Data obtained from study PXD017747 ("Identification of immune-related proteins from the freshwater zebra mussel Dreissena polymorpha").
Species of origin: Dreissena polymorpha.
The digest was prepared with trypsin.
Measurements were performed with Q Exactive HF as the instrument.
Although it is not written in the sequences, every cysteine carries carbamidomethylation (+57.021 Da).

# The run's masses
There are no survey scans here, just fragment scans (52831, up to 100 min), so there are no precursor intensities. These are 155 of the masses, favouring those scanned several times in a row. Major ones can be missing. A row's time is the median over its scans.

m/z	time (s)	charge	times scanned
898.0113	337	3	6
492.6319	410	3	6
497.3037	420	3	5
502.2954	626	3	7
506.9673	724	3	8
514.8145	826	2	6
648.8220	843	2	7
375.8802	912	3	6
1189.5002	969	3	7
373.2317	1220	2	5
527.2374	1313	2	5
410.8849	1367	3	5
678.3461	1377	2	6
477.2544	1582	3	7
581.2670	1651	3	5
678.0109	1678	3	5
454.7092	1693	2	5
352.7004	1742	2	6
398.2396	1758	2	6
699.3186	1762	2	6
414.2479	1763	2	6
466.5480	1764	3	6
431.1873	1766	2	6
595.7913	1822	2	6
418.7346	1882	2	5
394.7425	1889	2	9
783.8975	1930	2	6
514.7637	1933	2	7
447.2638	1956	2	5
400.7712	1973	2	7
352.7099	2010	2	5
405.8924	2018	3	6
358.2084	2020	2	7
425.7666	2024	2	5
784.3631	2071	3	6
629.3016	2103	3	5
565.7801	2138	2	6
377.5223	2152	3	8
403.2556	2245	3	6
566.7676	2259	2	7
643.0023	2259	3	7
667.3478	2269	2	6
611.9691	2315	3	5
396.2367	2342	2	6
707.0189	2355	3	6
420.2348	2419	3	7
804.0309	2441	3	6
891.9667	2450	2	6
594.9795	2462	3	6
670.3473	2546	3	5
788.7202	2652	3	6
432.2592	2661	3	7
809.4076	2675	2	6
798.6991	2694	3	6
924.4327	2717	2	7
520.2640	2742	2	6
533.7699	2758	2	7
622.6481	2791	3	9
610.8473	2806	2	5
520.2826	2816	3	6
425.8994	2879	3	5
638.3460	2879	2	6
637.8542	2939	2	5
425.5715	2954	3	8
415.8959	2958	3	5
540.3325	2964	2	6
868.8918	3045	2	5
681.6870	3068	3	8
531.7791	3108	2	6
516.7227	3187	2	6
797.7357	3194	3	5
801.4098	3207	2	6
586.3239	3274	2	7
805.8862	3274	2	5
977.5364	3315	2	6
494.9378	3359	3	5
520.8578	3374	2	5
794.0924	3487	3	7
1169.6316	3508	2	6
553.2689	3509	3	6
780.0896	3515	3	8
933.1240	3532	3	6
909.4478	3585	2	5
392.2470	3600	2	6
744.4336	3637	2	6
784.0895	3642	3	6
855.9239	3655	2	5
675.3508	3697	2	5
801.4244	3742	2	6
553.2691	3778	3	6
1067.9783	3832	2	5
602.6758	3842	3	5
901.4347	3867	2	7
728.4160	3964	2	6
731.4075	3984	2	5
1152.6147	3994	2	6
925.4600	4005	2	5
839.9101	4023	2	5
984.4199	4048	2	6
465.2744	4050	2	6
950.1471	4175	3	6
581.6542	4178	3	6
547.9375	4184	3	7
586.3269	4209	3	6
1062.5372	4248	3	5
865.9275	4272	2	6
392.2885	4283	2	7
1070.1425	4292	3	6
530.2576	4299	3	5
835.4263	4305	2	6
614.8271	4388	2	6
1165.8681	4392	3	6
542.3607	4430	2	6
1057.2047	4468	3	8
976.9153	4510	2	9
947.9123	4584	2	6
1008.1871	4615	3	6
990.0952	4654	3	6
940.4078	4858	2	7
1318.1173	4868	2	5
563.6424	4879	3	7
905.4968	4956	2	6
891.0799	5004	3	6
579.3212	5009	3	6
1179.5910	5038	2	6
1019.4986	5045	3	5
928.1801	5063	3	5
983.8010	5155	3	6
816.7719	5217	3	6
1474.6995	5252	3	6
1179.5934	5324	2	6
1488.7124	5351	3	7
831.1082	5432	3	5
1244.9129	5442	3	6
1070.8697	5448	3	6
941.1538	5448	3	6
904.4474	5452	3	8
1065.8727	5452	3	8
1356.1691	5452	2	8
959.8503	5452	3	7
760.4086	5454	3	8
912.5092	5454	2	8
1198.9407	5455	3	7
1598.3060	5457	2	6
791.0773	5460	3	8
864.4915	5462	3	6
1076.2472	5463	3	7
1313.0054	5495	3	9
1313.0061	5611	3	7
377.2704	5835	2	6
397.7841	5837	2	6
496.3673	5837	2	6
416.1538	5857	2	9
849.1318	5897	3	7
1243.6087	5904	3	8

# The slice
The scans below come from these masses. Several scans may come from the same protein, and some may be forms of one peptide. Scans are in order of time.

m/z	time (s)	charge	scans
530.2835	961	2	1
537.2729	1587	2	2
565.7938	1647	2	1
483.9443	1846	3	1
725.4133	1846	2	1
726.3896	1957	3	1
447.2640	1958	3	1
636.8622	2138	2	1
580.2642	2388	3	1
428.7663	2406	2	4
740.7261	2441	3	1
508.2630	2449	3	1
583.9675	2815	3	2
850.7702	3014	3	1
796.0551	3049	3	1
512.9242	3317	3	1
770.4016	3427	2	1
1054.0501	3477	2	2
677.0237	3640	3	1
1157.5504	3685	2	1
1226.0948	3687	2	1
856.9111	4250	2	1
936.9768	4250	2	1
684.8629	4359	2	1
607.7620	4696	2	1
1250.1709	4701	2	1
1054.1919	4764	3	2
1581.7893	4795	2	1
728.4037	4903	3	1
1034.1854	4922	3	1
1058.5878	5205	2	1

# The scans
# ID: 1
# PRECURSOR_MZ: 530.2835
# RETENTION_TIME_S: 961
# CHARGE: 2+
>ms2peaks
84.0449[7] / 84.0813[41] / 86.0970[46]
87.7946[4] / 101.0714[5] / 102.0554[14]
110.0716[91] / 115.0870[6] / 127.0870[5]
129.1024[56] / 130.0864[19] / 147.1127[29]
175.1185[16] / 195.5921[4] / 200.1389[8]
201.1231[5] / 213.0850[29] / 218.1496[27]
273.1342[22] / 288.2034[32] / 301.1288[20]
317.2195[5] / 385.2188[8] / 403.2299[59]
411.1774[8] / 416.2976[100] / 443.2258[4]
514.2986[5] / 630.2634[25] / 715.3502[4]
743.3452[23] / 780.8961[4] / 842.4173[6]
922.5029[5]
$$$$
Best hit: HYQSNIVAK
Confidence in the match: very high, 99%
Source protein: LIM zinc-binding domain-containing protein (DPMN_147366, A0A9D4F9R5)
Annotated peaks:
m/z 84.0449: immonium Q-NH3
m/z 84.0813: immonium K-NH3
m/z 86.0970: immonium L/I
m/z 101.0714: immonium Q
m/z 110.0716: immonium H
m/z 129.1024: y1-H2O+
m/z 130.0864: y1-NH3+
m/z 147.1127: y1+
m/z 200.1389: y2-H2O+
m/z 201.1231: y2-NH3+
m/z 218.1496: y2+
m/z 273.1342: a2+
m/z 301.1288: b2+
m/z 317.2195: y3+
m/z 411.1774: b3-H2O+
m/z 443.2258: internal QSNI
m/z 630.2634: b5+
m/z 715.3502: a6+
m/z 743.3452: b6+
m/z 842.4173: b7+
m/z 922.5029: y8+

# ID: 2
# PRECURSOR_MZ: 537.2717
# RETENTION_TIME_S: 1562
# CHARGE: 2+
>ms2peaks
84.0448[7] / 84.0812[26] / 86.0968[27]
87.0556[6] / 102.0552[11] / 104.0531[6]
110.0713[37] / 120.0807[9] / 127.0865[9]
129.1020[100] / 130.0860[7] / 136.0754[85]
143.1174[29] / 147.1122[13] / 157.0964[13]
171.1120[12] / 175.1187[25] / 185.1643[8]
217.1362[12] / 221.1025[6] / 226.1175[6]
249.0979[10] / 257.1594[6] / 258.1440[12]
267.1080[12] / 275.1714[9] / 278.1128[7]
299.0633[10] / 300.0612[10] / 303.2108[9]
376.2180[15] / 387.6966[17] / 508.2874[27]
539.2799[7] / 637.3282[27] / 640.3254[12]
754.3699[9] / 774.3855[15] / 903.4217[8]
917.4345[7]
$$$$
Best hit: GLEHEGIYR
Confidence in the match: high, 95%
Source protein: Uncharacterized protein (DPMN_018825, A0A9D4NHA9)
Annotated peaks:
m/z 84.0448: immonium E-H2O
m/z 86.0968: immonium L/I
m/z 102.0552: immonium E
m/z 110.0713: immonium H
m/z 136.0754: immonium Y
m/z 143.1174: a2+
m/z 171.1120: b2+
m/z 175.1187: y1+
m/z 249.0979: internal EH-H2O
m/z 267.1080: internal EH
m/z 387.6966: y6++
m/z 508.2874: y4+
m/z 637.3282: y5+
m/z 774.3855: y6+
m/z 903.4217: y7+
Likely co-fragmented peptide: GVYNTYTQK, 2+, precursor 537.27. Ions: y1+ 147.1122, b2+ 157.0964, y2+ 275.1714, y3+ 376.2180, y4+ 539.2799, y5+ 640.3254, y6+ 754.3699, y7+ 917.4345

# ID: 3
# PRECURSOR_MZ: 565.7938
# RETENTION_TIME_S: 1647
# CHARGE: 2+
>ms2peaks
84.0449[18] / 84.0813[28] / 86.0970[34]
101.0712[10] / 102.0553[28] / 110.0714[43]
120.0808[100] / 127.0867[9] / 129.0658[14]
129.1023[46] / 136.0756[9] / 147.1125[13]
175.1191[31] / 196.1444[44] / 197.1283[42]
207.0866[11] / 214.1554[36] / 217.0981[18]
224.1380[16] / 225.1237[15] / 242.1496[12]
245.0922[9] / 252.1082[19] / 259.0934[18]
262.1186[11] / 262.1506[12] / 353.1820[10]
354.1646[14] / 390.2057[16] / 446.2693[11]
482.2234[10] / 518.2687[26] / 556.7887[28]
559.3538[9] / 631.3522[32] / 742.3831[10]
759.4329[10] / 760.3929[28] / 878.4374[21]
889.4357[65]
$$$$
Best hit: QIEELQQSR
Confidence in the match: very high, 99%
Source protein: C1q domain-containing protein (DPMN_087545, A0A9D4KSK7)
Annotated peaks:
m/z 84.0449: immonium E-H2O
m/z 86.0970: immonium L/I
m/z 101.0712: a1+
m/z 102.0553: immonium E
m/z 175.1191: y1+
m/z 214.1554: a2+
m/z 224.1380: b2-H2O+
m/z 225.1237: b2-NH3+
m/z 242.1496: b2+
m/z 259.0934: internal EE
m/z 262.1506: y2+
m/z 353.1820: b3-H2O+
m/z 354.1646: b3-NH3+
m/z 390.2057: y3+
m/z 482.2234: b4-H2O+
m/z 518.2687: y4+
m/z 556.7887: p-H2O++
m/z 631.3522: y5+
m/z 742.3831: y6-H2O+
m/z 760.3929: y6+
m/z 889.4357: y7+

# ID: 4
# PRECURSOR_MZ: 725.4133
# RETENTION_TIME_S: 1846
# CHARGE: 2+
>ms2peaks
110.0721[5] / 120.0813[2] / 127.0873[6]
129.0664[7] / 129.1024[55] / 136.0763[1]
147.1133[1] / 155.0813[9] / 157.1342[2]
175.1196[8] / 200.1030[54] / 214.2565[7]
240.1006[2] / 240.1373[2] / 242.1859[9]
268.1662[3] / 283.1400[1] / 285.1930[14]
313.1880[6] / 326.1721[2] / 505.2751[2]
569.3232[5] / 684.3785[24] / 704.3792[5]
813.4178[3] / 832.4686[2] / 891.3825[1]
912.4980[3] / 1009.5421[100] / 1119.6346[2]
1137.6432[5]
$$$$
Best hit: GAALKPVEPGAGAGVR
Confidence in the match: very high, 99%
Source protein: Neural Wiskott-Aldrich syndrome protein (DPMN_016775, A0A9D4S7H5)
Annotated peaks:
m/z 127.0873: internal PG-CO
m/z 129.0664: b2+
m/z 155.0813: internal PG
m/z 175.1196: y1+
m/z 200.1030: b3+
m/z 242.1859: internal LK
m/z 283.1400: internal PGAG
m/z 285.1930: a4+
m/z 313.1880: b4+
m/z 326.1721: internal PVE
m/z 505.2751: y11++
m/z 569.3232: y12++
m/z 684.3785: y8+
m/z 813.4178: y9+
m/z 912.4980: y10+
m/z 1009.5421: y11+
m/z 1119.6346: b13+
m/z 1137.6432: y12+

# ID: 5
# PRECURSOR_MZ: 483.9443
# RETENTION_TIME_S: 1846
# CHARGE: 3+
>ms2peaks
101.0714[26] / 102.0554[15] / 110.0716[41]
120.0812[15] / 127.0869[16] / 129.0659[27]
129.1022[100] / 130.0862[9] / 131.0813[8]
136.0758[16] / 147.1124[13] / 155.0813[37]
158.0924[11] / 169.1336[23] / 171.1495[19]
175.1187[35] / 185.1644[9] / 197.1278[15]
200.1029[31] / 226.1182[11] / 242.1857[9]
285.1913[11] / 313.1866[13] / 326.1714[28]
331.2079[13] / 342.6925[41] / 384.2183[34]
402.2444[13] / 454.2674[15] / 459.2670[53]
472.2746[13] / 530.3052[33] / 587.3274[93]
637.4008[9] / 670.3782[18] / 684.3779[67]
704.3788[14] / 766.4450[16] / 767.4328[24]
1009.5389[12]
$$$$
Same neutral mass as scan 4, in a different charge state and at about the same time. Shared peaks include scan 4's b2+, b3+, b4+, y1+, y8+ and y11+.
Best hit: GAALKPVEPGAGAGVR
Confidence in the match: very high, 99%
Source protein: Neural Wiskott-Aldrich syndrome protein (DPMN_016775, A0A9D4S7H5)
Annotated peaks:
m/z 101.0714: a2+
m/z 102.0554: immonium E
m/z 127.0869: internal PG-CO
m/z 129.0659: b2+
m/z 155.0813: internal PG
m/z 158.0924: y1-NH3+
m/z 169.1336: internal PV-CO
m/z 175.1187: y1+
m/z 197.1278: internal PV
m/z 200.1029: b3+
m/z 226.1182: internal PGA
m/z 242.1857: internal LK
m/z 285.1913: a4+
m/z 313.1866: b4+
m/z 326.1714: internal PVE
m/z 331.2079: y3+
m/z 342.6925: y8++
m/z 402.2444: y4+
m/z 454.2674: internal KPVE
m/z 459.2670: y5+
m/z 530.3052: y6+
m/z 587.3274: y7+
m/z 637.4008: b7+
m/z 684.3779: y8+
m/z 766.4450: b8+
m/z 1009.5389: y11+

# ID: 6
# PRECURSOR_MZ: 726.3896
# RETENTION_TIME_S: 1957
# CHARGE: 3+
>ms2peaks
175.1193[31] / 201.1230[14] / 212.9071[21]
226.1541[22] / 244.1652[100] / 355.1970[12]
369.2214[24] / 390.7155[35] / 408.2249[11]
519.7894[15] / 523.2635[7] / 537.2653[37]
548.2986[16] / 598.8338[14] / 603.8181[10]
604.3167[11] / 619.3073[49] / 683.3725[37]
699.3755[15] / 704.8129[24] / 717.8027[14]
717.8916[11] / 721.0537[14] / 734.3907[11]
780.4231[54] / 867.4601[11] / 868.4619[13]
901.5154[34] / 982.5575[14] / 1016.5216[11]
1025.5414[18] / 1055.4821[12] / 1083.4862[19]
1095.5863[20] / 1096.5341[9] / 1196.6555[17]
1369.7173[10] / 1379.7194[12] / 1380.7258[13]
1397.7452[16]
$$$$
Best hit: KGTTLRPVEVDNSPPAAAEPK
Confidence in the match: high, 90%
Source protein: Neural Wiskott-Aldrich syndrome protein (DPMN_016775, A0A9D4S7H5)
Annotated peaks:
m/z 226.1541: y2-H2O+
m/z 244.1652: y2+
m/z 355.1970: y3-H2O+
m/z 369.2214: b7-NH3++
m/z 390.7155: y8++
m/z 408.2249: internal PPAAA
m/z 537.2653: internal PPAAAE
m/z 598.8338: b11++
m/z 683.3725: y7+
m/z 699.3755: b13++
m/z 780.4231: y8+
m/z 867.4601: y9+
m/z 982.5575: b9+
m/z 1016.5216: y20-NH3++
m/z 1096.5341: y11+
m/z 1196.6555: b11+
m/z 1379.7194: b13-H2O+
m/z 1380.7258: b13-NH3+
m/z 1397.7452: b13+

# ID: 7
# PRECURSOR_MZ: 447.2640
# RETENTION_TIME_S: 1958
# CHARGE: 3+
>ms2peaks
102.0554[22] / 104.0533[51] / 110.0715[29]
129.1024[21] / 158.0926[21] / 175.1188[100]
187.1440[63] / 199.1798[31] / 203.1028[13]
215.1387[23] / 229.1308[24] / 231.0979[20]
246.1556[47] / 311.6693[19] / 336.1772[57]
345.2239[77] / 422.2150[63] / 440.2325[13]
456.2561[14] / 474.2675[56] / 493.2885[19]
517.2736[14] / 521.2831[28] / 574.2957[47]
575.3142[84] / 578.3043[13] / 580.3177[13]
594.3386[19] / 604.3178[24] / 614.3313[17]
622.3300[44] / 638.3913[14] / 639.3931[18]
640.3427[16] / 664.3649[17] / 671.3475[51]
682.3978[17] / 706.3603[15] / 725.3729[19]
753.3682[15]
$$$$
Best hit: no confident match

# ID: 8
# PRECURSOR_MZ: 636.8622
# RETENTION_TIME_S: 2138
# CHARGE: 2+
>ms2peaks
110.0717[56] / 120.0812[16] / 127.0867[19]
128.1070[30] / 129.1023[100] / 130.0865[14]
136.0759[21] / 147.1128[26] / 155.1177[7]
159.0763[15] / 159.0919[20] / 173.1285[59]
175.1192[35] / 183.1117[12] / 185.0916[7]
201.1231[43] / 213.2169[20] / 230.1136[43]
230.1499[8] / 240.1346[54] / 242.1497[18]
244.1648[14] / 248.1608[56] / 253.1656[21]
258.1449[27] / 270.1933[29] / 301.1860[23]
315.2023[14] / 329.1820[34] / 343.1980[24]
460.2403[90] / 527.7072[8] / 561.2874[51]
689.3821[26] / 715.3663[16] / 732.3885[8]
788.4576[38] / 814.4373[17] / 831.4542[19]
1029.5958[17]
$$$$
Best hit: VTGAIVK(carb)TPDTK
Confidence in the match: high, 90%
Source protein: Uncharacterized protein (DPMN_062237, A0A9D4HHL6)
Annotated peaks:
m/z 129.1023: y1-H2O+
m/z 130.0865: y1-NH3+
m/z 147.1128: y1+
m/z 159.0763: internal TG
m/z 173.1285: a2+
m/z 183.1117: b2-H2O+
m/z 201.1231: b2+
m/z 230.1136: internal TGA
m/z 230.1499: a3+
m/z 240.1346: b3-H2O+
m/z 242.1497: internal GAI
m/z 248.1608: y2+
m/z 258.1449: b3+
m/z 301.1860: a4+
m/z 329.1820: b4+
m/z 343.1980: internal TGAI
m/z 460.2403: y4+
m/z 561.2874: y5+
m/z 715.3663: y6-NH3+
m/z 732.3885: y6+
m/z 814.4373: y7-NH3+
m/z 831.4542: y7+

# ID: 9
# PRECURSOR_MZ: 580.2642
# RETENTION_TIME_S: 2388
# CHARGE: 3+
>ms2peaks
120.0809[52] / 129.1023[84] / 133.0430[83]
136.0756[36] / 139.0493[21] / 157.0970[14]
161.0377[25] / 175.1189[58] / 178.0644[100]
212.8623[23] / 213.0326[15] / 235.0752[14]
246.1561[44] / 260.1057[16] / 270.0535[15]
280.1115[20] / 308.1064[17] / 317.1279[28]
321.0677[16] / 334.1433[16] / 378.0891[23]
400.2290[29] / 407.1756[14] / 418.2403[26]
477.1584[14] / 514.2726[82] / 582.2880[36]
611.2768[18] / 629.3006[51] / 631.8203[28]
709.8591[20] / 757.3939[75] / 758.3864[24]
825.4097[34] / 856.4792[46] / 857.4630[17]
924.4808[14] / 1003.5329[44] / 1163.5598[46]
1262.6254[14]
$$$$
Best hit: CCGVVCFVKDNPQR
Confidence in the match: very high, 99%
Source protein: Neural Wiskott-Aldrich syndrome protein (DPMN_016775, A0A9D4S7H5)
Annotated peaks:
m/z 120.0809: immonium F
m/z 129.1023: internal GV-CO
m/z 133.0430: a1+
m/z 157.0970: internal GV
m/z 175.1189: y1+
m/z 260.1057: internal VC
m/z 280.1115: internal CF-CO
m/z 308.1064: internal CF
m/z 317.1279: internal CGV
m/z 321.0677: b2+
m/z 378.0891: b3+
m/z 400.2290: y3+
m/z 407.1756: internal VCF
m/z 477.1584: b4+
m/z 514.2726: y4+
m/z 582.2880: y9++
m/z 629.3006: y5+
m/z 631.8203: y10++
m/z 709.8591: y12++
m/z 757.3939: y6+
m/z 1003.5329: y8+
m/z 1163.5598: y9+
m/z 1262.6254: y10+

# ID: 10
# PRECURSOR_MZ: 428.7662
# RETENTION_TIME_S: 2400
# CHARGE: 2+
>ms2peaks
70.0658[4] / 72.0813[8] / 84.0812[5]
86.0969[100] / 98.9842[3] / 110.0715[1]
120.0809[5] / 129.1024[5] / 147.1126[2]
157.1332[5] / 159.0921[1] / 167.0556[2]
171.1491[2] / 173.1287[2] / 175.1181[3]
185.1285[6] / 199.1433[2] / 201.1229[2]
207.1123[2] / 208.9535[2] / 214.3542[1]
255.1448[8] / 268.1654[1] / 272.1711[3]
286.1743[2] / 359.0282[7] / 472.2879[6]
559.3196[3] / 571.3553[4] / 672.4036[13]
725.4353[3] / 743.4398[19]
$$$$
Best hit: IAIGKK(carb)PS
Confidence in the match: very low, 20%
Could also be: IAIGK(carb)KPS - very low, 20%
Source protein: Uncharacterized protein (DPMN_018825, A0A9D4NHA9), if the peptide is right
Annotated peaks (first sequence):
m/z 70.0658: immonium P
m/z 84.0812: immonium K-NH3
m/z 86.0969: immonium L/I
m/z 157.1332: a2+
m/z 185.1285: b2+
m/z 559.3196: y5+
m/z 672.4036: y6+
m/z 725.4353: y7-H2O+
m/z 743.4398: y7+

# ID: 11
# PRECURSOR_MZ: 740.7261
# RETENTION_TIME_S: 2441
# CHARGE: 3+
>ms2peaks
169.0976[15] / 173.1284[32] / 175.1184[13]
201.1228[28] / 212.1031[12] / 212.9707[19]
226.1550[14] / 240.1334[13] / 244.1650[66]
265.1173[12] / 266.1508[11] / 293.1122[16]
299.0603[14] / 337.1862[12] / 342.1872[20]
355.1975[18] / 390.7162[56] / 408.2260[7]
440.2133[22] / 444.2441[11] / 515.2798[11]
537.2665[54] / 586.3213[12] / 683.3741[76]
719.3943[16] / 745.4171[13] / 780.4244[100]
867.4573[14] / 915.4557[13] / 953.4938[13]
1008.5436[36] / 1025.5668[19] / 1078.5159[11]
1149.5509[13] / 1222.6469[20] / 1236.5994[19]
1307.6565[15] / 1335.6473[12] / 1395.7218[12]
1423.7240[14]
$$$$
Best hit: K(carb)GTTLRPVEVDNSPPAAAEPK
Confidence in the match: very low, 25%
Could also be: (carb)-KGTTLRPVEVDNSPPAAAEPK - very low, 15%
Source protein: Neural Wiskott-Aldrich syndrome protein (DPMN_016775, A0A9D4S7H5), if the peptide is right
Annotated peaks (first sequence):
m/z 169.0976: internal PA
m/z 212.1031: b2-NH3+
m/z 226.1550: y2-H2O+
m/z 240.1334: internal PAA
m/z 244.1650: y2+
m/z 266.1508: internal PPA
m/z 337.1862: internal PPAA
m/z 342.1872: y7++
m/z 355.1975: y3-H2O+
m/z 390.7162: y8++
m/z 408.2260: internal PPAAA
m/z 440.2133: internal PAAAE
m/z 444.2441: y4+
m/z 515.2798: y5+
m/z 537.2665: internal PPAAAE
m/z 586.3213: y6+
m/z 683.3741: y7+
m/z 780.4244: y8+
m/z 867.4573: y9+
m/z 1008.5436: b9-NH3+
m/z 1025.5668: b9+
m/z 1078.5159: y11-H2O+
m/z 1222.6469: b11-NH3+
m/z 1423.7240: y14+

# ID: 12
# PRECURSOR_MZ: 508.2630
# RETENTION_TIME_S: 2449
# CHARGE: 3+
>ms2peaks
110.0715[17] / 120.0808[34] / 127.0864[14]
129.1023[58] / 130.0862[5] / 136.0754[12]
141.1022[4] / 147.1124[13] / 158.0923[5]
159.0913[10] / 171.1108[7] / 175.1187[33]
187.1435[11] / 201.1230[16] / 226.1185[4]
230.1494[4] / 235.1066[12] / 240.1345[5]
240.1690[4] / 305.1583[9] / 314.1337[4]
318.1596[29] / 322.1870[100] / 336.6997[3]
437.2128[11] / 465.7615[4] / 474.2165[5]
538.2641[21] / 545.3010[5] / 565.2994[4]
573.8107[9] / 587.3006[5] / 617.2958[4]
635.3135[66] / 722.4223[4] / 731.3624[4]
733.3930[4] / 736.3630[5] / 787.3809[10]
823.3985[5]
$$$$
Best hit: ITKEDISTPTDFR
Confidence in the match: very high, 99%
Source protein: Neural Wiskott-Aldrich syndrome protein (DPMN_016775, A0A9D4S7H5)
Annotated peaks:
m/z 120.0808: immonium F
m/z 158.0923: y1-NH3+
m/z 175.1187: y1+
m/z 187.1435: a2+
m/z 201.1230: internal IS
m/z 230.1494: internal TK
m/z 305.1583: y2-NH3+
m/z 314.1337: internal PTD
m/z 318.1596: y5++
m/z 322.1870: y2+
m/z 437.2128: y3+
m/z 474.2165: internal TKED
m/z 538.2641: y4+
m/z 587.3006: b5+
m/z 617.2958: y5-H2O+
m/z 635.3135: y5+
m/z 736.3630: y6+
m/z 823.3985: y7+

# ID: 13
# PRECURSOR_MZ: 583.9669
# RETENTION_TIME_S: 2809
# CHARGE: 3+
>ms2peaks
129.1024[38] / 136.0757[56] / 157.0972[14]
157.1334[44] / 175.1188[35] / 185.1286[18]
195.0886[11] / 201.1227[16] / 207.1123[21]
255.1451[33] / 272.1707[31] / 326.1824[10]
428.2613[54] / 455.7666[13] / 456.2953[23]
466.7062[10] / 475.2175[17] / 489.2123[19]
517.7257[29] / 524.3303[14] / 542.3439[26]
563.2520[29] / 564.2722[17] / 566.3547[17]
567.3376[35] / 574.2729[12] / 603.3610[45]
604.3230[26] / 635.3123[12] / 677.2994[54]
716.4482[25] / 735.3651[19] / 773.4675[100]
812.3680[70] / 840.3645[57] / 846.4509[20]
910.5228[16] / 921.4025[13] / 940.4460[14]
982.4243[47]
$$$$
Best hit: GRAYDNYHGLFIAPR
Confidence in the match: very high, 99%
Source protein: C1q domain-containing protein (DPMN_087545, A0A9D4KSK7)
Annotated peaks:
m/z 136.0757: immonium Y
m/z 157.1334: internal IA-CO
m/z 175.1188: y1+
m/z 185.1286: internal IA
m/z 195.0886: internal HG
m/z 255.1451: y2-NH3+
m/z 272.1707: y2+
m/z 326.1824: y3-NH3+
m/z 455.7666: y8++
m/z 456.2953: y4+
m/z 489.2123: b8++
m/z 517.7257: b9++
m/z 563.2520: b5+
m/z 574.2729: b10++
m/z 603.3610: y5+
m/z 677.2994: b6+
m/z 716.4482: y6+
m/z 773.4675: y7+
m/z 812.3680: a7+
m/z 840.3645: b7+
m/z 910.5228: y8+

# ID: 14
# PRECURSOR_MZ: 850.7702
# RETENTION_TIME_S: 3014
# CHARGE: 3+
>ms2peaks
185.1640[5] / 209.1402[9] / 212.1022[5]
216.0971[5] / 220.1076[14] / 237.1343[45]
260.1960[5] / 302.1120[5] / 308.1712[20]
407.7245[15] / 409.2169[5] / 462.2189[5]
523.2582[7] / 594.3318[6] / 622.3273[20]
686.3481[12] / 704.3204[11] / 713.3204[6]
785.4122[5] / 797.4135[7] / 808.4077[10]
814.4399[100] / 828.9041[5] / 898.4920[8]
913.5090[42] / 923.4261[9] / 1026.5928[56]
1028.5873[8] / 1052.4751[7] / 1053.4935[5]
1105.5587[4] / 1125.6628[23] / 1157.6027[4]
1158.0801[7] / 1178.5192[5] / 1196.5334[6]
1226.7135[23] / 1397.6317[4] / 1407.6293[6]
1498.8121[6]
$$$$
Best hit: VHATGGVWDEGSQTVIVPVREGEK
Confidence in the match: very high, 99%
Source protein: C1q domain-containing protein (DPMN_087545, A0A9D4KSK7)
Annotated peaks:
m/z 209.1402: a2+
m/z 216.0971: internal SQ
m/z 237.1343: b2+
m/z 302.1120: internal WD
m/z 308.1712: b3+
m/z 407.7245: y7++
m/z 409.2169: b4+
m/z 462.2189: y4+
m/z 523.2582: b6+
m/z 594.3318: a7+
m/z 622.3273: b7+
m/z 704.3204: b14-H2O++
m/z 713.3204: b14++
m/z 797.4135: y7-NH3+
m/z 808.4077: b8+
m/z 814.4399: y7+
m/z 913.5090: y8+
m/z 923.4261: b9+
m/z 1026.5928: y9+
m/z 1052.4751: b10+
m/z 1125.6628: y10+
m/z 1178.5192: b12-H2O+
m/z 1196.5334: b12+
m/z 1226.7135: y11+
m/z 1407.6293: b14-H2O+
m/z 1498.8121: y14+

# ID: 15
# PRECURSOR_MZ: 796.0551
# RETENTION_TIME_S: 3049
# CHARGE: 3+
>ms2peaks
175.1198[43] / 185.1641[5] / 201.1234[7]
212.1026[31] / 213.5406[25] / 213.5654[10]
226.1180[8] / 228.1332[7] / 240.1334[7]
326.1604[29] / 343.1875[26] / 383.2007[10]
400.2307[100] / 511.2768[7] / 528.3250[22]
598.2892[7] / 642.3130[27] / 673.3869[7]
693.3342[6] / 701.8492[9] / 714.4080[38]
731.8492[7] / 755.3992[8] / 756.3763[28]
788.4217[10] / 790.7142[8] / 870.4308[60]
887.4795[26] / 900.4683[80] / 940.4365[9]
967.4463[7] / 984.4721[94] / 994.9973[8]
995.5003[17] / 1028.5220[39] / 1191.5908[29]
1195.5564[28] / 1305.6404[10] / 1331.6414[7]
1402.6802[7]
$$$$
Best hit: WRPAMIDNPNYQGEWKPQR
Confidence in the match: very high, 99%
Source protein: Calnexin (DPMN_073449, A0A9D4HD71)
Annotated peaks:
m/z 175.1198: y1+
m/z 212.1026: internal NP
m/z 226.1180: internal PQ
m/z 326.1604: b2-NH3+
m/z 343.1875: b2+
m/z 383.2007: y3-NH3+
m/z 400.2307: y3+
m/z 511.2768: b4+
m/z 528.3250: y4+
m/z 598.2892: b10++
m/z 642.3130: b5+
m/z 693.3342: y11-NH3++
m/z 701.8492: y11++
m/z 714.4080: y5+
m/z 755.3992: b6+
m/z 870.4308: b7+
m/z 900.4683: y7+
m/z 967.4463: b8-NH3+
m/z 984.4721: b8+
m/z 1028.5220: y8+
m/z 1191.5908: y9+
m/z 1195.5564: b10+
m/z 1305.6404: y10+
m/z 1402.6802: y11+

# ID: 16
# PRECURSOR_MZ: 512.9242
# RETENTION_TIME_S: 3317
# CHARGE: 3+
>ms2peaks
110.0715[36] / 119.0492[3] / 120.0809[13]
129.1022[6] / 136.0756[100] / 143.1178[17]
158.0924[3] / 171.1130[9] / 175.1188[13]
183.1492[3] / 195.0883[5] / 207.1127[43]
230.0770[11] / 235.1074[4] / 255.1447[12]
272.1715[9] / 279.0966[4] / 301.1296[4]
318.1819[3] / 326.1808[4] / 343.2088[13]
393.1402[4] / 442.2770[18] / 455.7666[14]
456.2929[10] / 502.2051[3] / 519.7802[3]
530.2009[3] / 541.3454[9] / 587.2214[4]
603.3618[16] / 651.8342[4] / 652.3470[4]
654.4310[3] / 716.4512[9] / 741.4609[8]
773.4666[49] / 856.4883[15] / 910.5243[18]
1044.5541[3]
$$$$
Against scan 13, this peptide measures about 213.13 Da lighter. Shared peaks include scan 13's y1+, y2+, y4+, y5+, y6+, y7+, y8+ and y8++.
Best hit: AYDNYHGLFIAPR
Confidence in the match: very high, 99%
Source protein: C1q domain-containing protein (DPMN_087545, A0A9D4KSK7)
Annotated peaks:
m/z 110.0715: immonium H
m/z 120.0809: immonium F
m/z 136.0756: immonium Y
m/z 143.1178: internal GL-CO
m/z 158.0924: y1-NH3+
m/z 171.1130: internal GL
m/z 175.1188: y1+
m/z 195.0883: internal HG
m/z 207.1127: a2+
m/z 230.0770: internal DN
m/z 235.1074: b2+
m/z 255.1447: y2-NH3+
m/z 272.1715: y2+
m/z 279.0966: internal YD
m/z 301.1296: internal YH
m/z 318.1819: internal GLF
m/z 326.1808: y3-NH3+
m/z 343.2088: y3+
m/z 393.1402: internal YDN
m/z 455.7666: y8++
m/z 456.2929: y4+
m/z 530.2009: internal DNYH
m/z 603.3618: y5+
m/z 651.8342: y11++
m/z 716.4512: y6+
m/z 773.4666: y7+
m/z 910.5243: y8+

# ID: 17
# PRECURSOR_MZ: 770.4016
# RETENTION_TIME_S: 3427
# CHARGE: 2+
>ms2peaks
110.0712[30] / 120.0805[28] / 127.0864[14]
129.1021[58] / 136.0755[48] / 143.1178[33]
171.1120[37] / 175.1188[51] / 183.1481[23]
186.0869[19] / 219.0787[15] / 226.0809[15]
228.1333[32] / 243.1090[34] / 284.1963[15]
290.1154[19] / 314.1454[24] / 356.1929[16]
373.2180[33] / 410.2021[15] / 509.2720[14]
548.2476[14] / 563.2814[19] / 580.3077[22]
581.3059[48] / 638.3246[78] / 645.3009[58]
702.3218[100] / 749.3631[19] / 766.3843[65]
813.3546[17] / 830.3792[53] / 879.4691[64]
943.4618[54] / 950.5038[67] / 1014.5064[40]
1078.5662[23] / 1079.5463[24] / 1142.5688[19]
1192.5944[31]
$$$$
Best hit: GLLNQALQGPPM(ox)ER
Confidence in the match: very high, 99%
Source protein: Uncharacterized protein (DPMN_062237, A0A9D4HHL6)
Annotated peaks:
m/z 143.1178: a2+
m/z 171.1120: b2+
m/z 175.1188: y1+
m/z 284.1963: b3+
m/z 314.1454: internal NQA
m/z 356.1929: internal LNQ
m/z 509.2720: b5-NH3+
m/z 548.2476: y4+
m/z 580.3077: b6-NH3+
m/z 581.3059: y5-CH4SO+
m/z 638.3246: y6-CH4SO+
m/z 645.3009: y5+
m/z 702.3218: y6+
m/z 766.3843: y7-CH4SO+
m/z 813.3546: y7-NH3+
m/z 830.3792: y7+
m/z 879.4691: y8-CH4SO+
m/z 943.4618: y8+
m/z 950.5038: y9-CH4SO+
m/z 1014.5064: y9+
m/z 1078.5662: y10-CH4SO+
m/z 1142.5688: y10+

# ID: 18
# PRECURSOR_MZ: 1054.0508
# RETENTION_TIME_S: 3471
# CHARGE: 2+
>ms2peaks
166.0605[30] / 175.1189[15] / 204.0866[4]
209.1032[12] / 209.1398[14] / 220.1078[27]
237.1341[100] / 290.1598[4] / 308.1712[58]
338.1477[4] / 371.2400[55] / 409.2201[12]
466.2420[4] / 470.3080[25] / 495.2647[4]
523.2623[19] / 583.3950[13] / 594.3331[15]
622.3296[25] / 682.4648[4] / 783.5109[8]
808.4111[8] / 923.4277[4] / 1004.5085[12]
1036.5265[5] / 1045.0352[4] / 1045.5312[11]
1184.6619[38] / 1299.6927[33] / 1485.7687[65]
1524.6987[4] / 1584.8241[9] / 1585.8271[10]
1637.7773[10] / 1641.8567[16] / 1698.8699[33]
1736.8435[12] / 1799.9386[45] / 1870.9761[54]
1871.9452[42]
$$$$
Against scan 14, the neutral mass is about 443.20 Da lighter. The peaks in common include that scan's b2+, b3+, b4+, b6+, b7+, b8+ and b9+. Moved by the same mass: that scan's y7+ to 371.2400 (y3+ here), y8+ to 470.3080 (y4+ here), y9+ to 583.3950 (y5+ here), y10+ to 682.4648 (y6+ here), y11+ to 783.5109 (y7+ here).
Best hit: VHATGGVWDEGSQTVIVPVR
Confidence in the match: very high, 99%
Source protein: C1q domain-containing protein (DPMN_087545, A0A9D4KSK7)
Annotated peaks:
m/z 175.1189: y1+
m/z 209.1032: internal HA
m/z 209.1398: a2+
m/z 237.1341: b2+
m/z 290.1598: b3-H2O+
m/z 308.1712: b3+
m/z 371.2400: y3+
m/z 409.2201: b4+
m/z 466.2420: b5+
m/z 470.3080: y4+
m/z 495.2647: a6+
m/z 523.2623: b6+
m/z 583.3950: y5+
m/z 594.3331: a7+
m/z 622.3296: b7+
m/z 682.4648: y6+
m/z 783.5109: y7+
m/z 808.4111: b8+
m/z 923.4277: b9+
m/z 1004.5085: y19++
m/z 1045.0352: p-H2O++
m/z 1045.5312: p-NH3++
m/z 1184.6619: y11+
m/z 1299.6927: y12+
m/z 1485.7687: y13+
m/z 1524.6987: b15+
m/z 1584.8241: y14+
m/z 1585.8271: y14+ 13C
m/z 1637.7773: b16+
m/z 1641.8567: y15+
m/z 1698.8699: y16+
m/z 1736.8435: b17+
m/z 1799.9386: y17+
m/z 1870.9761: y18+

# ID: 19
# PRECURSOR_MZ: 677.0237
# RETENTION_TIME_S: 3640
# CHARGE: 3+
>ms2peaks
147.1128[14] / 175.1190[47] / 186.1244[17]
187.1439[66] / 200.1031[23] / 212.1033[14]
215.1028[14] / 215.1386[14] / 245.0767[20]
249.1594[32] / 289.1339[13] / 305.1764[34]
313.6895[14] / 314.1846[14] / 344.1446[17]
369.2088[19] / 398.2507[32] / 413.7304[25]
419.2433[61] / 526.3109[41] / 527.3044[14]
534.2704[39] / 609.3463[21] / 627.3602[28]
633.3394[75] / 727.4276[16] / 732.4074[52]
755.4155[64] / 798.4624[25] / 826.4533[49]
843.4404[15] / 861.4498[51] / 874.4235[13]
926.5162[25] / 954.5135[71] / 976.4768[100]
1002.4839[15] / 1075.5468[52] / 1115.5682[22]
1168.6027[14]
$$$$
Best hit: RLQQTQAQVDEVVDIMR
Confidence in the match: very high, 99%
Source protein: V-SNARE coiled-coil homology domain-containing protein (DPMN_119540, A0A9D4JMV4)
Annotated peaks:
m/z 175.1190: y1+
m/z 200.1031: internal QA
m/z 215.1028: internal VD
m/z 245.0767: internal DE
m/z 289.1339: y2-NH3+
m/z 305.1764: b5-H2O++
m/z 314.1846: b5++
m/z 344.1446: internal VDE
m/z 369.2088: b6-H2O++
m/z 398.2507: b3+
m/z 413.7304: b7++
m/z 419.2433: y3+
m/z 526.3109: b4+
m/z 534.2704: y4+
m/z 609.3463: b5-H2O+
m/z 627.3602: b5+
m/z 633.3394: y5+
m/z 732.4074: y6+
m/z 755.4155: b6+
m/z 798.4624: a7+
m/z 826.4533: b7+
m/z 843.4404: y7-H2O+
m/z 861.4498: y7+
m/z 926.5162: a8+
m/z 954.5135: b8+
m/z 976.4768: y8+
m/z 1075.5468: y9+
m/z 1168.6027: b10+

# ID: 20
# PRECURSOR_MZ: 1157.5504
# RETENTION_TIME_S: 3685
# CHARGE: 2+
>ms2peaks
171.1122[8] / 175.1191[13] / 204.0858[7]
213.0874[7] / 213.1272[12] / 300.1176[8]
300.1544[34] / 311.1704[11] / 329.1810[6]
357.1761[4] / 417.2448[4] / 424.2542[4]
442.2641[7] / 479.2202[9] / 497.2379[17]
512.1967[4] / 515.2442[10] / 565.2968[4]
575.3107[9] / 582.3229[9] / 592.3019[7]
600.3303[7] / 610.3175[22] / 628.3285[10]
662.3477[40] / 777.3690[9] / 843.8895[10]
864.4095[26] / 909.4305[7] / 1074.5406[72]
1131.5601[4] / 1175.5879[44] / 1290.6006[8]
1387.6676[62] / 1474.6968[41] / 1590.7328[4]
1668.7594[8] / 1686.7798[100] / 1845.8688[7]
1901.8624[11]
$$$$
Best hit: IGELGGTPDSPDTPISDSGTLER
Confidence in the match: high, 90%
Source protein: Uncharacterized protein (DPMN_018825, A0A9D4NHA9)
Annotated peaks:
m/z 171.1122: b2+
m/z 175.1191: y1+
m/z 213.0874: internal PD
m/z 300.1176: internal PDS
m/z 300.1544: b3+
m/z 329.1810: internal LGGT
m/z 357.1761: internal GELG
m/z 417.2448: y3+
m/z 512.1967: internal PDSPD
m/z 575.3107: y5+
m/z 600.3303: a7+
m/z 610.3175: b7-H2O+
m/z 628.3285: b7+
m/z 662.3477: y6+
m/z 777.3690: y7+
m/z 843.8895: y16++
m/z 864.4095: y8+
m/z 909.4305: b10-H2O+
m/z 1074.5406: y10+
m/z 1175.5879: y11+
m/z 1387.6676: y13+
m/z 1474.6968: y14+
m/z 1668.7594: y16-H2O+
m/z 1686.7798: y16+
m/z 1901.8624: y19+

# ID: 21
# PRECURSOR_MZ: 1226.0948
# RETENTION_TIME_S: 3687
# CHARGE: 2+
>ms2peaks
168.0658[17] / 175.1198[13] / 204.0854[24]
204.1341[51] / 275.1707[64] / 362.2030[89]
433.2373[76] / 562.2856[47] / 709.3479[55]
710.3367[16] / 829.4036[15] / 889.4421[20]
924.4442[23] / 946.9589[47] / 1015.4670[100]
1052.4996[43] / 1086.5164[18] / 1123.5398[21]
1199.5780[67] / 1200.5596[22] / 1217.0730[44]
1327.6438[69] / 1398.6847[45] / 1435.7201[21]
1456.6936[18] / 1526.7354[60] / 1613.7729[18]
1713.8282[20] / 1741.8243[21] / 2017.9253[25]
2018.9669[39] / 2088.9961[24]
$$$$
Best hit: ISELDDRADALQAGASQFEASAGK isolated at M+1
Confidence in the match: very high, 99%
Source protein: V-SNARE coiled-coil homology domain-containing protein (DPMN_119540, A0A9D4JMV4)
Annotated peaks:
m/z 204.1341: y2+
m/z 275.1707: y3+
m/z 362.2030: y4+
m/z 433.2373: y5+
m/z 562.2856: y6+
m/z 709.3479: y7+
m/z 829.4036: b7+
m/z 889.4421: y18++
m/z 924.4442: y9+
m/z 946.9589: y19++
m/z 1015.4670: b9+
m/z 1052.4996: y11+
m/z 1086.5164: b10+
m/z 1123.5398: y12+
m/z 1199.5780: b11+
m/z 1217.0730: p-NH3++
m/z 1327.6438: b12+
m/z 1398.6847: b13+
m/z 1435.7201: y15+
m/z 1526.7354: b15+
m/z 1613.7729: b16+
m/z 1713.8282: a17+
m/z 1741.8243: b17+
m/z 2017.9253: b19+
m/z 2088.9961: b20+

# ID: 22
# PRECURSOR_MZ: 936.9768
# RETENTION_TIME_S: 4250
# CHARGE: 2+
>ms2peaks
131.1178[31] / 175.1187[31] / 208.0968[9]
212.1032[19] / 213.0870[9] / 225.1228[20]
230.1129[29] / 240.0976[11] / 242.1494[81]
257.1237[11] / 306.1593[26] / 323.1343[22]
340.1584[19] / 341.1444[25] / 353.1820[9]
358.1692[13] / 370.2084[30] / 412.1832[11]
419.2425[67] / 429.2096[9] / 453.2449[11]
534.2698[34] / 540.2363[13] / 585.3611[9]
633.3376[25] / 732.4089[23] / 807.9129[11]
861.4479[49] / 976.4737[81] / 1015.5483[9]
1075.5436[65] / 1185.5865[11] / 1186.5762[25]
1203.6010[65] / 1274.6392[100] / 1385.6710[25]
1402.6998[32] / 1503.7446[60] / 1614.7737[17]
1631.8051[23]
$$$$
Relative to scan 19, this peptide measures about 156.11 Da lighter. The peaks in common include that scan's y1+, y3+, y4+, y5+, y6+, y7+, y8+ and y9+. Shifted by that mass: scan 19's b4+ to 370.2084 (b3+ here).
Best hit: LQQTQAQVDEVVDIMR
Confidence in the match: very high, 99%
Source protein: V-SNARE coiled-coil homology domain-containing protein (DPMN_119540, A0A9D4JMV4)
Annotated peaks:
m/z 175.1187: y1+
m/z 212.1032: internal QT-H2O
m/z 225.1228: b2-NH3+
m/z 230.1129: internal QT
m/z 242.1494: b2+
m/z 257.1237: internal QQ
m/z 306.1593: y2+
m/z 340.1584: internal QQT-H2O
m/z 353.1820: b3-NH3+
m/z 358.1692: internal QQT
m/z 370.2084: b3+
m/z 419.2425: y3+
m/z 429.2096: internal QTQA
m/z 453.2449: b4-H2O+
m/z 534.2698: y4+
m/z 633.3376: y5+
m/z 732.4089: y6+
m/z 861.4479: y7+
m/z 976.4737: y8+
m/z 1075.5436: y9+
m/z 1185.5865: y10-H2O+
m/z 1186.5762: y10-NH3+
m/z 1203.6010: y10+
m/z 1274.6392: y11+
m/z 1385.6710: y12-NH3+
m/z 1402.6998: y12+
m/z 1503.7446: y13+
m/z 1614.7737: y14-NH3+
m/z 1631.8051: y14+

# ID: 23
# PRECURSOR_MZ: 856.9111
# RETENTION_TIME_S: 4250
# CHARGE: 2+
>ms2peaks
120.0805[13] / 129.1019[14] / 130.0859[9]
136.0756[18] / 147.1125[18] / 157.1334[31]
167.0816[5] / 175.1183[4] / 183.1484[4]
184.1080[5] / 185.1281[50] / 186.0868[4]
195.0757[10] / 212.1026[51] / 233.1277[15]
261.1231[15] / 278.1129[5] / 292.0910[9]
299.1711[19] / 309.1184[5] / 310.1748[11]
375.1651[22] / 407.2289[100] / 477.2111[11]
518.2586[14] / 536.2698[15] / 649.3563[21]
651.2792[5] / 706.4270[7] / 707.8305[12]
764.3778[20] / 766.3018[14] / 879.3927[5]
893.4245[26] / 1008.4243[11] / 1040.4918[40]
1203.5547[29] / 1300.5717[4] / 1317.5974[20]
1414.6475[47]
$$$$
Best hit: IANPNYFEDLEPYK
Confidence in the match: very high, 99%
Source protein: Calnexin (DPMN_073449, A0A9D4HD71)
Annotated peaks:
m/z 120.0805: immonium F
m/z 129.1019: y1-H2O+
m/z 130.0859: y1-NH3+
m/z 136.0756: immonium Y
m/z 147.1125: y1+
m/z 157.1334: a2+
m/z 184.1080: internal NP-CO
m/z 185.1281: b2+
m/z 186.0868: internal AN
m/z 212.1026: internal NP
m/z 233.1277: internal PY-CO
m/z 261.1231: internal PY
m/z 278.1129: internal NY
m/z 299.1711: b3+
m/z 310.1748: y2+
m/z 375.1651: internal PNY
m/z 407.2289: y3+
m/z 518.2586: y4-H2O+
m/z 536.2698: y4+
m/z 649.3563: y5+
m/z 651.2792: internal PNYFE
m/z 707.8305: y11++
m/z 764.3778: y6+
m/z 766.3018: internal PNYFED
m/z 893.4245: y7+
m/z 1040.4918: y8+
m/z 1203.5547: y9+
m/z 1300.5717: y10-NH3+
m/z 1317.5974: y10+
m/z 1414.6475: y11+

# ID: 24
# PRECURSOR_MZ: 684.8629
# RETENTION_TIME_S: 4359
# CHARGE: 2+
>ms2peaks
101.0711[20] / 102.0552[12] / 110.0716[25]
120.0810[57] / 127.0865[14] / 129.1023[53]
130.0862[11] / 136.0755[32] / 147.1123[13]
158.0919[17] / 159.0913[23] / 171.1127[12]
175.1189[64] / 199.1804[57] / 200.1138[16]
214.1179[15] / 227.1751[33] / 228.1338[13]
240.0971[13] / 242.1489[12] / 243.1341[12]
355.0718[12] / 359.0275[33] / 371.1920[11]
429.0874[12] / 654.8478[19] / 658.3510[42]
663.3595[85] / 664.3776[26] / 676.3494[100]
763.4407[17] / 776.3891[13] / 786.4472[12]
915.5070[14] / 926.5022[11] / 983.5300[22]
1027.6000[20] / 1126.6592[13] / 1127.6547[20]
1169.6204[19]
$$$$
Best hit: (carb)-RWGYVAFTAVR
Confidence in the match: high, 90%
Source protein: C1q domain-containing protein (DPMN_087545, A0A9D4KSK7)
Annotated peaks:
m/z 120.0810: immonium F
m/z 136.0755: immonium Y
m/z 158.0919: y1-NH3+
m/z 159.0913: immonium W
m/z 171.1127: internal VA
m/z 175.1189: y1+
m/z 200.1138: b1+
m/z 664.3776: y6+
m/z 676.3494: p-NH3++
m/z 763.4407: y7+
m/z 776.3891: b6+
m/z 926.5022: y8+
m/z 983.5300: y9+
m/z 1169.6204: y10+

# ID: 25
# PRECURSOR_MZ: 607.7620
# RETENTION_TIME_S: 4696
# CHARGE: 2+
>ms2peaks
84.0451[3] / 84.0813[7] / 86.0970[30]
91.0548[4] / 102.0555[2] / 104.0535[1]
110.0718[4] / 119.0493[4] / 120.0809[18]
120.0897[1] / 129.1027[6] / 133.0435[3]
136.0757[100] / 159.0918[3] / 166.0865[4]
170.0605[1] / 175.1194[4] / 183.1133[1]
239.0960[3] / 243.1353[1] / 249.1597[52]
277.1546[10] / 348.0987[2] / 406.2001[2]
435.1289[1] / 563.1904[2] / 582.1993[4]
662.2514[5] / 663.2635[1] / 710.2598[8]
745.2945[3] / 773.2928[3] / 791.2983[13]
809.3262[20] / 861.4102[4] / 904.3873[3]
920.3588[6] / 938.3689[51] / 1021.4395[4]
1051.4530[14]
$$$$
Best hit: no confident match

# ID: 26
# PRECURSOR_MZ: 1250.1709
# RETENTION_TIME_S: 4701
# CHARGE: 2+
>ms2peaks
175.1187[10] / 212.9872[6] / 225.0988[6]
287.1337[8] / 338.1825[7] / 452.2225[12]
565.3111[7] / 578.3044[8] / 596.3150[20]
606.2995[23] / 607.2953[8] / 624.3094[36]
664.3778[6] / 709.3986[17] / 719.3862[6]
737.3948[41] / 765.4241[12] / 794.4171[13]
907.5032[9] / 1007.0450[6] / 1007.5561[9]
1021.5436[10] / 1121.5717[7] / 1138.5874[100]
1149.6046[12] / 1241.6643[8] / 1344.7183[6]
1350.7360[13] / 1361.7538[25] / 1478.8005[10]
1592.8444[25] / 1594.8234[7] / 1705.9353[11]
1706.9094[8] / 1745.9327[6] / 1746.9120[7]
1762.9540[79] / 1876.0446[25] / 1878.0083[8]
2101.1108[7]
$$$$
Best hit: ANTLSHIGLNQVIPFETVIYNR
Confidence in the match: very high, 99%
Source protein: C1q domain-containing protein (DPMN_087545, A0A9D4KSK7)
Annotated peaks:
m/z 175.1187: y1+
m/z 225.0988: internal SH
m/z 287.1337: b3+
m/z 338.1825: internal LSH
m/z 452.2225: y3+
m/z 565.3111: y4+
m/z 596.3150: a6+
m/z 606.2995: b6-H2O+
m/z 624.3094: b6+
m/z 664.3778: y5+
m/z 709.3986: a7+
m/z 719.3862: b7-H2O+
m/z 737.3948: b7+
m/z 765.4241: y6+
m/z 794.4171: b8+
m/z 907.5032: b9+
m/z 1007.0450: y17++
m/z 1021.5436: b10+
m/z 1121.5717: y9-NH3+
m/z 1138.5874: y9+
m/z 1149.6046: b11+
m/z 1241.6643: p-NH3++
m/z 1344.7183: b13-NH3+
m/z 1350.7360: y11+
m/z 1361.7538: b13+
m/z 1478.8005: y12+
m/z 1592.8444: y13+
m/z 1705.9353: y14+
m/z 1745.9327: y15-NH3+
m/z 1762.9540: y15+
m/z 1876.0446: y16+

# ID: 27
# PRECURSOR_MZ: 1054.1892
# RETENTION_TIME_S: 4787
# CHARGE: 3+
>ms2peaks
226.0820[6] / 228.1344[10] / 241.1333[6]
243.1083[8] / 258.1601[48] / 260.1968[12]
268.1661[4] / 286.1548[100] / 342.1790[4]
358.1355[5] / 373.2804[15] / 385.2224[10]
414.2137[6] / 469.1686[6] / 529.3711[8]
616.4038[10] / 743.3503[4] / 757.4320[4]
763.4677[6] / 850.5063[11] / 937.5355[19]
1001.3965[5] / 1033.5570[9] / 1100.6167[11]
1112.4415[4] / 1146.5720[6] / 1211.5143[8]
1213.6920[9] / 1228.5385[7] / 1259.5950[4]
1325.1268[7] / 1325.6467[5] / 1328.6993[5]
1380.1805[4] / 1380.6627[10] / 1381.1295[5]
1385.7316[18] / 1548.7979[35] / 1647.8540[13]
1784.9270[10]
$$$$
Best hit: VWVQNQDYTNQHVYGDLYSSFSGVLLK
Confidence in the match: very high, 99%
Source protein: C1q domain-containing protein (DPMN_087545, A0A9D4KSK7)
Annotated peaks:
m/z 228.1344: internal VQ
m/z 243.1083: internal QN
m/z 258.1601: a2+
m/z 260.1968: y2+
m/z 286.1548: b2+
m/z 342.1790: internal VQN
m/z 358.1355: internal NQD
m/z 373.2804: y3+
m/z 385.2224: b3+
m/z 414.2137: internal WVQ
m/z 529.3711: y5+
m/z 616.4038: y6+
m/z 763.4677: y7+
m/z 850.5063: y8+
m/z 937.5355: y9+
m/z 1213.6920: y11+
m/z 1328.6993: y12+
m/z 1385.7316: y13+
m/z 1548.7979: y14+
m/z 1647.8540: y15+
m/z 1784.9270: y16+

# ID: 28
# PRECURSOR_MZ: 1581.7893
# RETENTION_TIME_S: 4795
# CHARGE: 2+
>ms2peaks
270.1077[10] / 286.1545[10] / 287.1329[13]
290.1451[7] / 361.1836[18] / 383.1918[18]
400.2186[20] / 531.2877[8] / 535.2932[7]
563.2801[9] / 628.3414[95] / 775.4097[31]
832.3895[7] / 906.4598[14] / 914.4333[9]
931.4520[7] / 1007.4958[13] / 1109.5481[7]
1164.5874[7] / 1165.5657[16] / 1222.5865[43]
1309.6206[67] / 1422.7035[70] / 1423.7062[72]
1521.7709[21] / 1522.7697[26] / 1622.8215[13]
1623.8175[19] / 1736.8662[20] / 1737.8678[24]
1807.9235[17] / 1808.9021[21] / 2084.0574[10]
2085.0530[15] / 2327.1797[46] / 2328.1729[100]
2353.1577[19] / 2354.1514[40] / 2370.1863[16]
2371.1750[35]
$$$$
Best hit: VWVQNQDYTNQHVYGDLYSSFSGVLLK isolated at M+2
Confidence in the match: very low, 25%
Could also be: M(ox)WAFSLAIDLPTYLPTYRPTYRPTDR isolated at M+2 - very low, 15%
Source protein: C1q domain-containing protein (DPMN_087545, A0A9D4KSK7), if the peptide is right
Annotated peaks (first sequence):
m/z 286.1545: b2+

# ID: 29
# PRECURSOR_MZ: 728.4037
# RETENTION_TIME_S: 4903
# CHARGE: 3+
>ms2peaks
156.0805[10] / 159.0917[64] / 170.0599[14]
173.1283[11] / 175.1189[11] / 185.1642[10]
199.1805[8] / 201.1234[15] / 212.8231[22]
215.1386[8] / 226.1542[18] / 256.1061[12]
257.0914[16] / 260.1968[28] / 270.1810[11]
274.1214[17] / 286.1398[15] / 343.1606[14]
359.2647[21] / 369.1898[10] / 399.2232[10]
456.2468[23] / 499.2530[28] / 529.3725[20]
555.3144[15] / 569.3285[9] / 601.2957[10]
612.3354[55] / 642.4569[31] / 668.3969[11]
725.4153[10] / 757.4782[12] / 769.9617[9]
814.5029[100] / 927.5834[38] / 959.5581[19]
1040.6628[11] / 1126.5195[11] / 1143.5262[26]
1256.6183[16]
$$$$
Best hit: WSLEEPKDSALIGDLGLVLK
Confidence in the match: very high, 99%
Source protein: Calnexin (DPMN_073449, A0A9D4HD71)
Annotated peaks:
m/z 159.0917: immonium W
m/z 173.1283: internal SL-CO
m/z 201.1234: internal SL
m/z 226.1542: internal PK
m/z 256.1061: b2-H2O+
m/z 260.1968: y2+
m/z 270.1810: internal GLV
m/z 274.1214: b2+
m/z 286.1398: internal IGD
m/z 343.1606: internal GDLG
m/z 359.2647: y3+
m/z 369.1898: b3-H2O+
m/z 399.2232: internal LIGD
m/z 499.2530: internal PKDSA
m/z 529.3725: y5+
m/z 612.3354: internal PKDSAL
m/z 642.4569: y6+
m/z 757.4782: y7+
m/z 769.9617: y15++
m/z 814.5029: y8+
m/z 927.5834: y9+
m/z 1040.6628: y10+
m/z 1126.5195: b10-NH3+
m/z 1143.5262: b10+
m/z 1256.6183: b11+

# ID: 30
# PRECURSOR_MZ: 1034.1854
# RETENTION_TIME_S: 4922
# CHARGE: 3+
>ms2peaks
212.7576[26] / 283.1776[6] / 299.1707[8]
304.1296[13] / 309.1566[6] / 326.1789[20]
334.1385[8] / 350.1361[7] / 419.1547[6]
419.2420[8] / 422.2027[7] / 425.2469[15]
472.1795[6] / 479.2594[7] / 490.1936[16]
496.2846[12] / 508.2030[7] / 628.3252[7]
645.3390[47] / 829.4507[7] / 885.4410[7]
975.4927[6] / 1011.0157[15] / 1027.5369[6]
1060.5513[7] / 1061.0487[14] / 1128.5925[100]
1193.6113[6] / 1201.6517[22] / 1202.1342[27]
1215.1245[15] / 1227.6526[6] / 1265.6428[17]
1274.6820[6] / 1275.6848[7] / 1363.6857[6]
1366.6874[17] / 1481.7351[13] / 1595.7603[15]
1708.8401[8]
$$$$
Best hit: unassigned

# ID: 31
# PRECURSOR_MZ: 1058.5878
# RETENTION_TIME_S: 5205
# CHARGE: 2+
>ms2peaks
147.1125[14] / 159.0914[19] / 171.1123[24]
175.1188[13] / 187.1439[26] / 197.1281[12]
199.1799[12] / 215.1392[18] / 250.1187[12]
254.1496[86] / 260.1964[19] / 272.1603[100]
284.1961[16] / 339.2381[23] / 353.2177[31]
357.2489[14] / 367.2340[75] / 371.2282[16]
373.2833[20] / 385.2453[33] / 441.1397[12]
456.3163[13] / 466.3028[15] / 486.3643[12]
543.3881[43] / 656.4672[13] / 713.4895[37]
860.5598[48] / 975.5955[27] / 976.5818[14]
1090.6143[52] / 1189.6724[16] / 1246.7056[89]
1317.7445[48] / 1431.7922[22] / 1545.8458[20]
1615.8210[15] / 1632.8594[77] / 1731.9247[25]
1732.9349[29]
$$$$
Best hit: GLTIVSNNAGVDDFGLGLLLK
Confidence in the match: very high, 99%
Source protein: Uncharacterized protein (DPMN_181711, A0A9D4DCV2)
Annotated peaks:
m/z 147.1125: y1+
m/z 171.1123: b2+
m/z 187.1439: internal LT-CO
m/z 197.1281: internal LT-H2O
m/z 215.1392: internal LT
m/z 254.1496: b3-H2O+
m/z 260.1964: y2+
m/z 272.1603: b3+
m/z 284.1961: internal LGL
m/z 357.2489: a4+
m/z 367.2340: b4-H2O+
m/z 373.2833: y3+
m/z 385.2453: b4+
m/z 466.3028: b5-H2O+
m/z 486.3643: y4+
m/z 543.3881: y5+
m/z 656.4672: y6+
m/z 713.4895: y7+
m/z 860.5598: y8+
m/z 975.5955: y9+
m/z 1090.6143: y10+
m/z 1189.6724: y11+
m/z 1246.7056: y12+
m/z 1317.7445: y13+
m/z 1431.7922: y14+
m/z 1545.8458: y15+
m/z 1615.8210: y16-NH3+
m/z 1632.8594: y16+
m/z 1731.9247: y17+
m/z 1732.9349: y17+ 13C

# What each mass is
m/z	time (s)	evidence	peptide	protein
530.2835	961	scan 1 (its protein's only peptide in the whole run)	HYQSNIVAK	LIM zinc-binding domain-containing protein (A0A9D4F9R5) (rests on one peptide)
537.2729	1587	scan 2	GLEHEGIYR	Uncharacterized protein (A0A9D4NHA9)
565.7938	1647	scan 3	QIEELQQSR	C1q domain-containing protein (A0A9D4KSK7)
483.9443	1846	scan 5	GAALKPVEPGAGAGVR	Neural Wiskott-Aldrich syndrome protein (A0A9D4S7H5)
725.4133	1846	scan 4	GAALKPVEPGAGAGVR	Neural Wiskott-Aldrich syndrome protein (A0A9D4S7H5)
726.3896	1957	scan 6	KGTTLRPVEVDNSPPAAAEPK	Neural Wiskott-Aldrich syndrome protein (A0A9D4S7H5)
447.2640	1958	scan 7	no label	-
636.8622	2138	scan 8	VTGAIVK(carb)TPDTK	Uncharacterized protein (A0A9D4HHL6)
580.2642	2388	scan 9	CCGVVCFVKDNPQR	Neural Wiskott-Aldrich syndrome protein (A0A9D4S7H5)
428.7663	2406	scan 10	IAIGKK(carb)PS (only a guess)	Uncharacterized protein (A0A9D4NHA9), if the peptide is right
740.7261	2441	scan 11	K(carb)GTTLRPVEVDNSPPAAAEPK (only a guess)	Neural Wiskott-Aldrich syndrome protein (A0A9D4S7H5), if the peptide is right
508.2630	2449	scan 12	ITKEDISTPTDFR	Neural Wiskott-Aldrich syndrome protein (A0A9D4S7H5)
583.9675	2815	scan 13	GRAYDNYHGLFIAPR	C1q domain-containing protein (A0A9D4KSK7)
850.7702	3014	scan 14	VHATGGVWDEGSQTVIVPVREGEK	C1q domain-containing protein (A0A9D4KSK7)
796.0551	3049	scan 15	WRPAMIDNPNYQGEWKPQR	Calnexin (A0A9D4HD71)
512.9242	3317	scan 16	AYDNYHGLFIAPR	C1q domain-containing protein (A0A9D4KSK7)
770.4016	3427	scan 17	GLLNQALQGPPM(ox)ER	Uncharacterized protein (A0A9D4HHL6)
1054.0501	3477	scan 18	VHATGGVWDEGSQTVIVPVR	C1q domain-containing protein (A0A9D4KSK7)
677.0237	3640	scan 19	RLQQTQAQVDEVVDIMR	V-SNARE coiled-coil homology domain-containing protein (A0A9D4JMV4)
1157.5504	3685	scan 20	IGELGGTPDSPDTPISDSGTLER	Uncharacterized protein (A0A9D4NHA9)
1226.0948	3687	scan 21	ISELDDRADALQAGASQFEASAGK isolated at M+1	V-SNARE coiled-coil homology domain-containing protein (A0A9D4JMV4)
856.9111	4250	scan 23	IANPNYFEDLEPYK	Calnexin (A0A9D4HD71)
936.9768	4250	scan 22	LQQTQAQVDEVVDIMR	V-SNARE coiled-coil homology domain-containing protein (A0A9D4JMV4)
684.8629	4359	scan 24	(carb)-RWGYVAFTAVR	C1q domain-containing protein (A0A9D4KSK7)
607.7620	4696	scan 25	no label	-
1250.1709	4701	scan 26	ANTLSHIGLNQVIPFETVIYNR	C1q domain-containing protein (A0A9D4KSK7)
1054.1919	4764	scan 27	VWVQNQDYTNQHVYGDLYSSFSGVLLK	C1q domain-containing protein (A0A9D4KSK7)
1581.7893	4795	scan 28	VWVQNQDYTNQHVYGDLYSSFSGVLLK isolated at M+2 (only a guess)	C1q domain-containing protein (A0A9D4KSK7), if the peptide is right
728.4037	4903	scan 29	WSLEEPKDSALIGDLGLVLK	Calnexin (A0A9D4HD71)
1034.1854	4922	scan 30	no label	-
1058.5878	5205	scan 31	GLTIVSNNAGVDDFGLGLLLK	Uncharacterized protein (A0A9D4DCV2)

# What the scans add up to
- Scans 2 and 20: 2 peptides of Uncharacterized protein (DPMN_018825, A0A9D4NHA9). These scans cover residues 104-126 and 188-196 of its 351 residues. Scan 10 may belong here too.
- Scans 3, 13, 14, 16, 18, 24, 26 and 27: 8 peptides of C1q domain-containing protein (DPMN_087545, A0A9D4KSK7). These scans cover residues 64-72, 90-137 and 170-220 of its 222 residues. Scan 28 may belong here too.
- Scans 4, 5, 6, 9 and 12: 4 peptides of Neural Wiskott-Aldrich syndrome protein (DPMN_016775, A0A9D4S7H5). These scans cover residues 56-69, 204-216, 412-427 and 442-462 of its 500 residues. Scan 11 may belong here too.
- Scans 8 and 17: 2 peptides of Uncharacterized protein (DPMN_062237, A0A9D4HHL6). These scans cover residues 4-15 and 43-56 of its 71 residues.
- Scans 15, 23 and 29: 3 peptides of Calnexin (DPMN_073449, A0A9D4HD71). These scans cover residues 98-117 and 377-409 of its 604 residues.
- Scans 19, 21 and 22: 3 peptides of V-SNARE coiled-coil homology domain-containing protein (DPMN_119540, A0A9D4JMV4). These scans cover residues 45-61 and 74-97 of its 158 residues.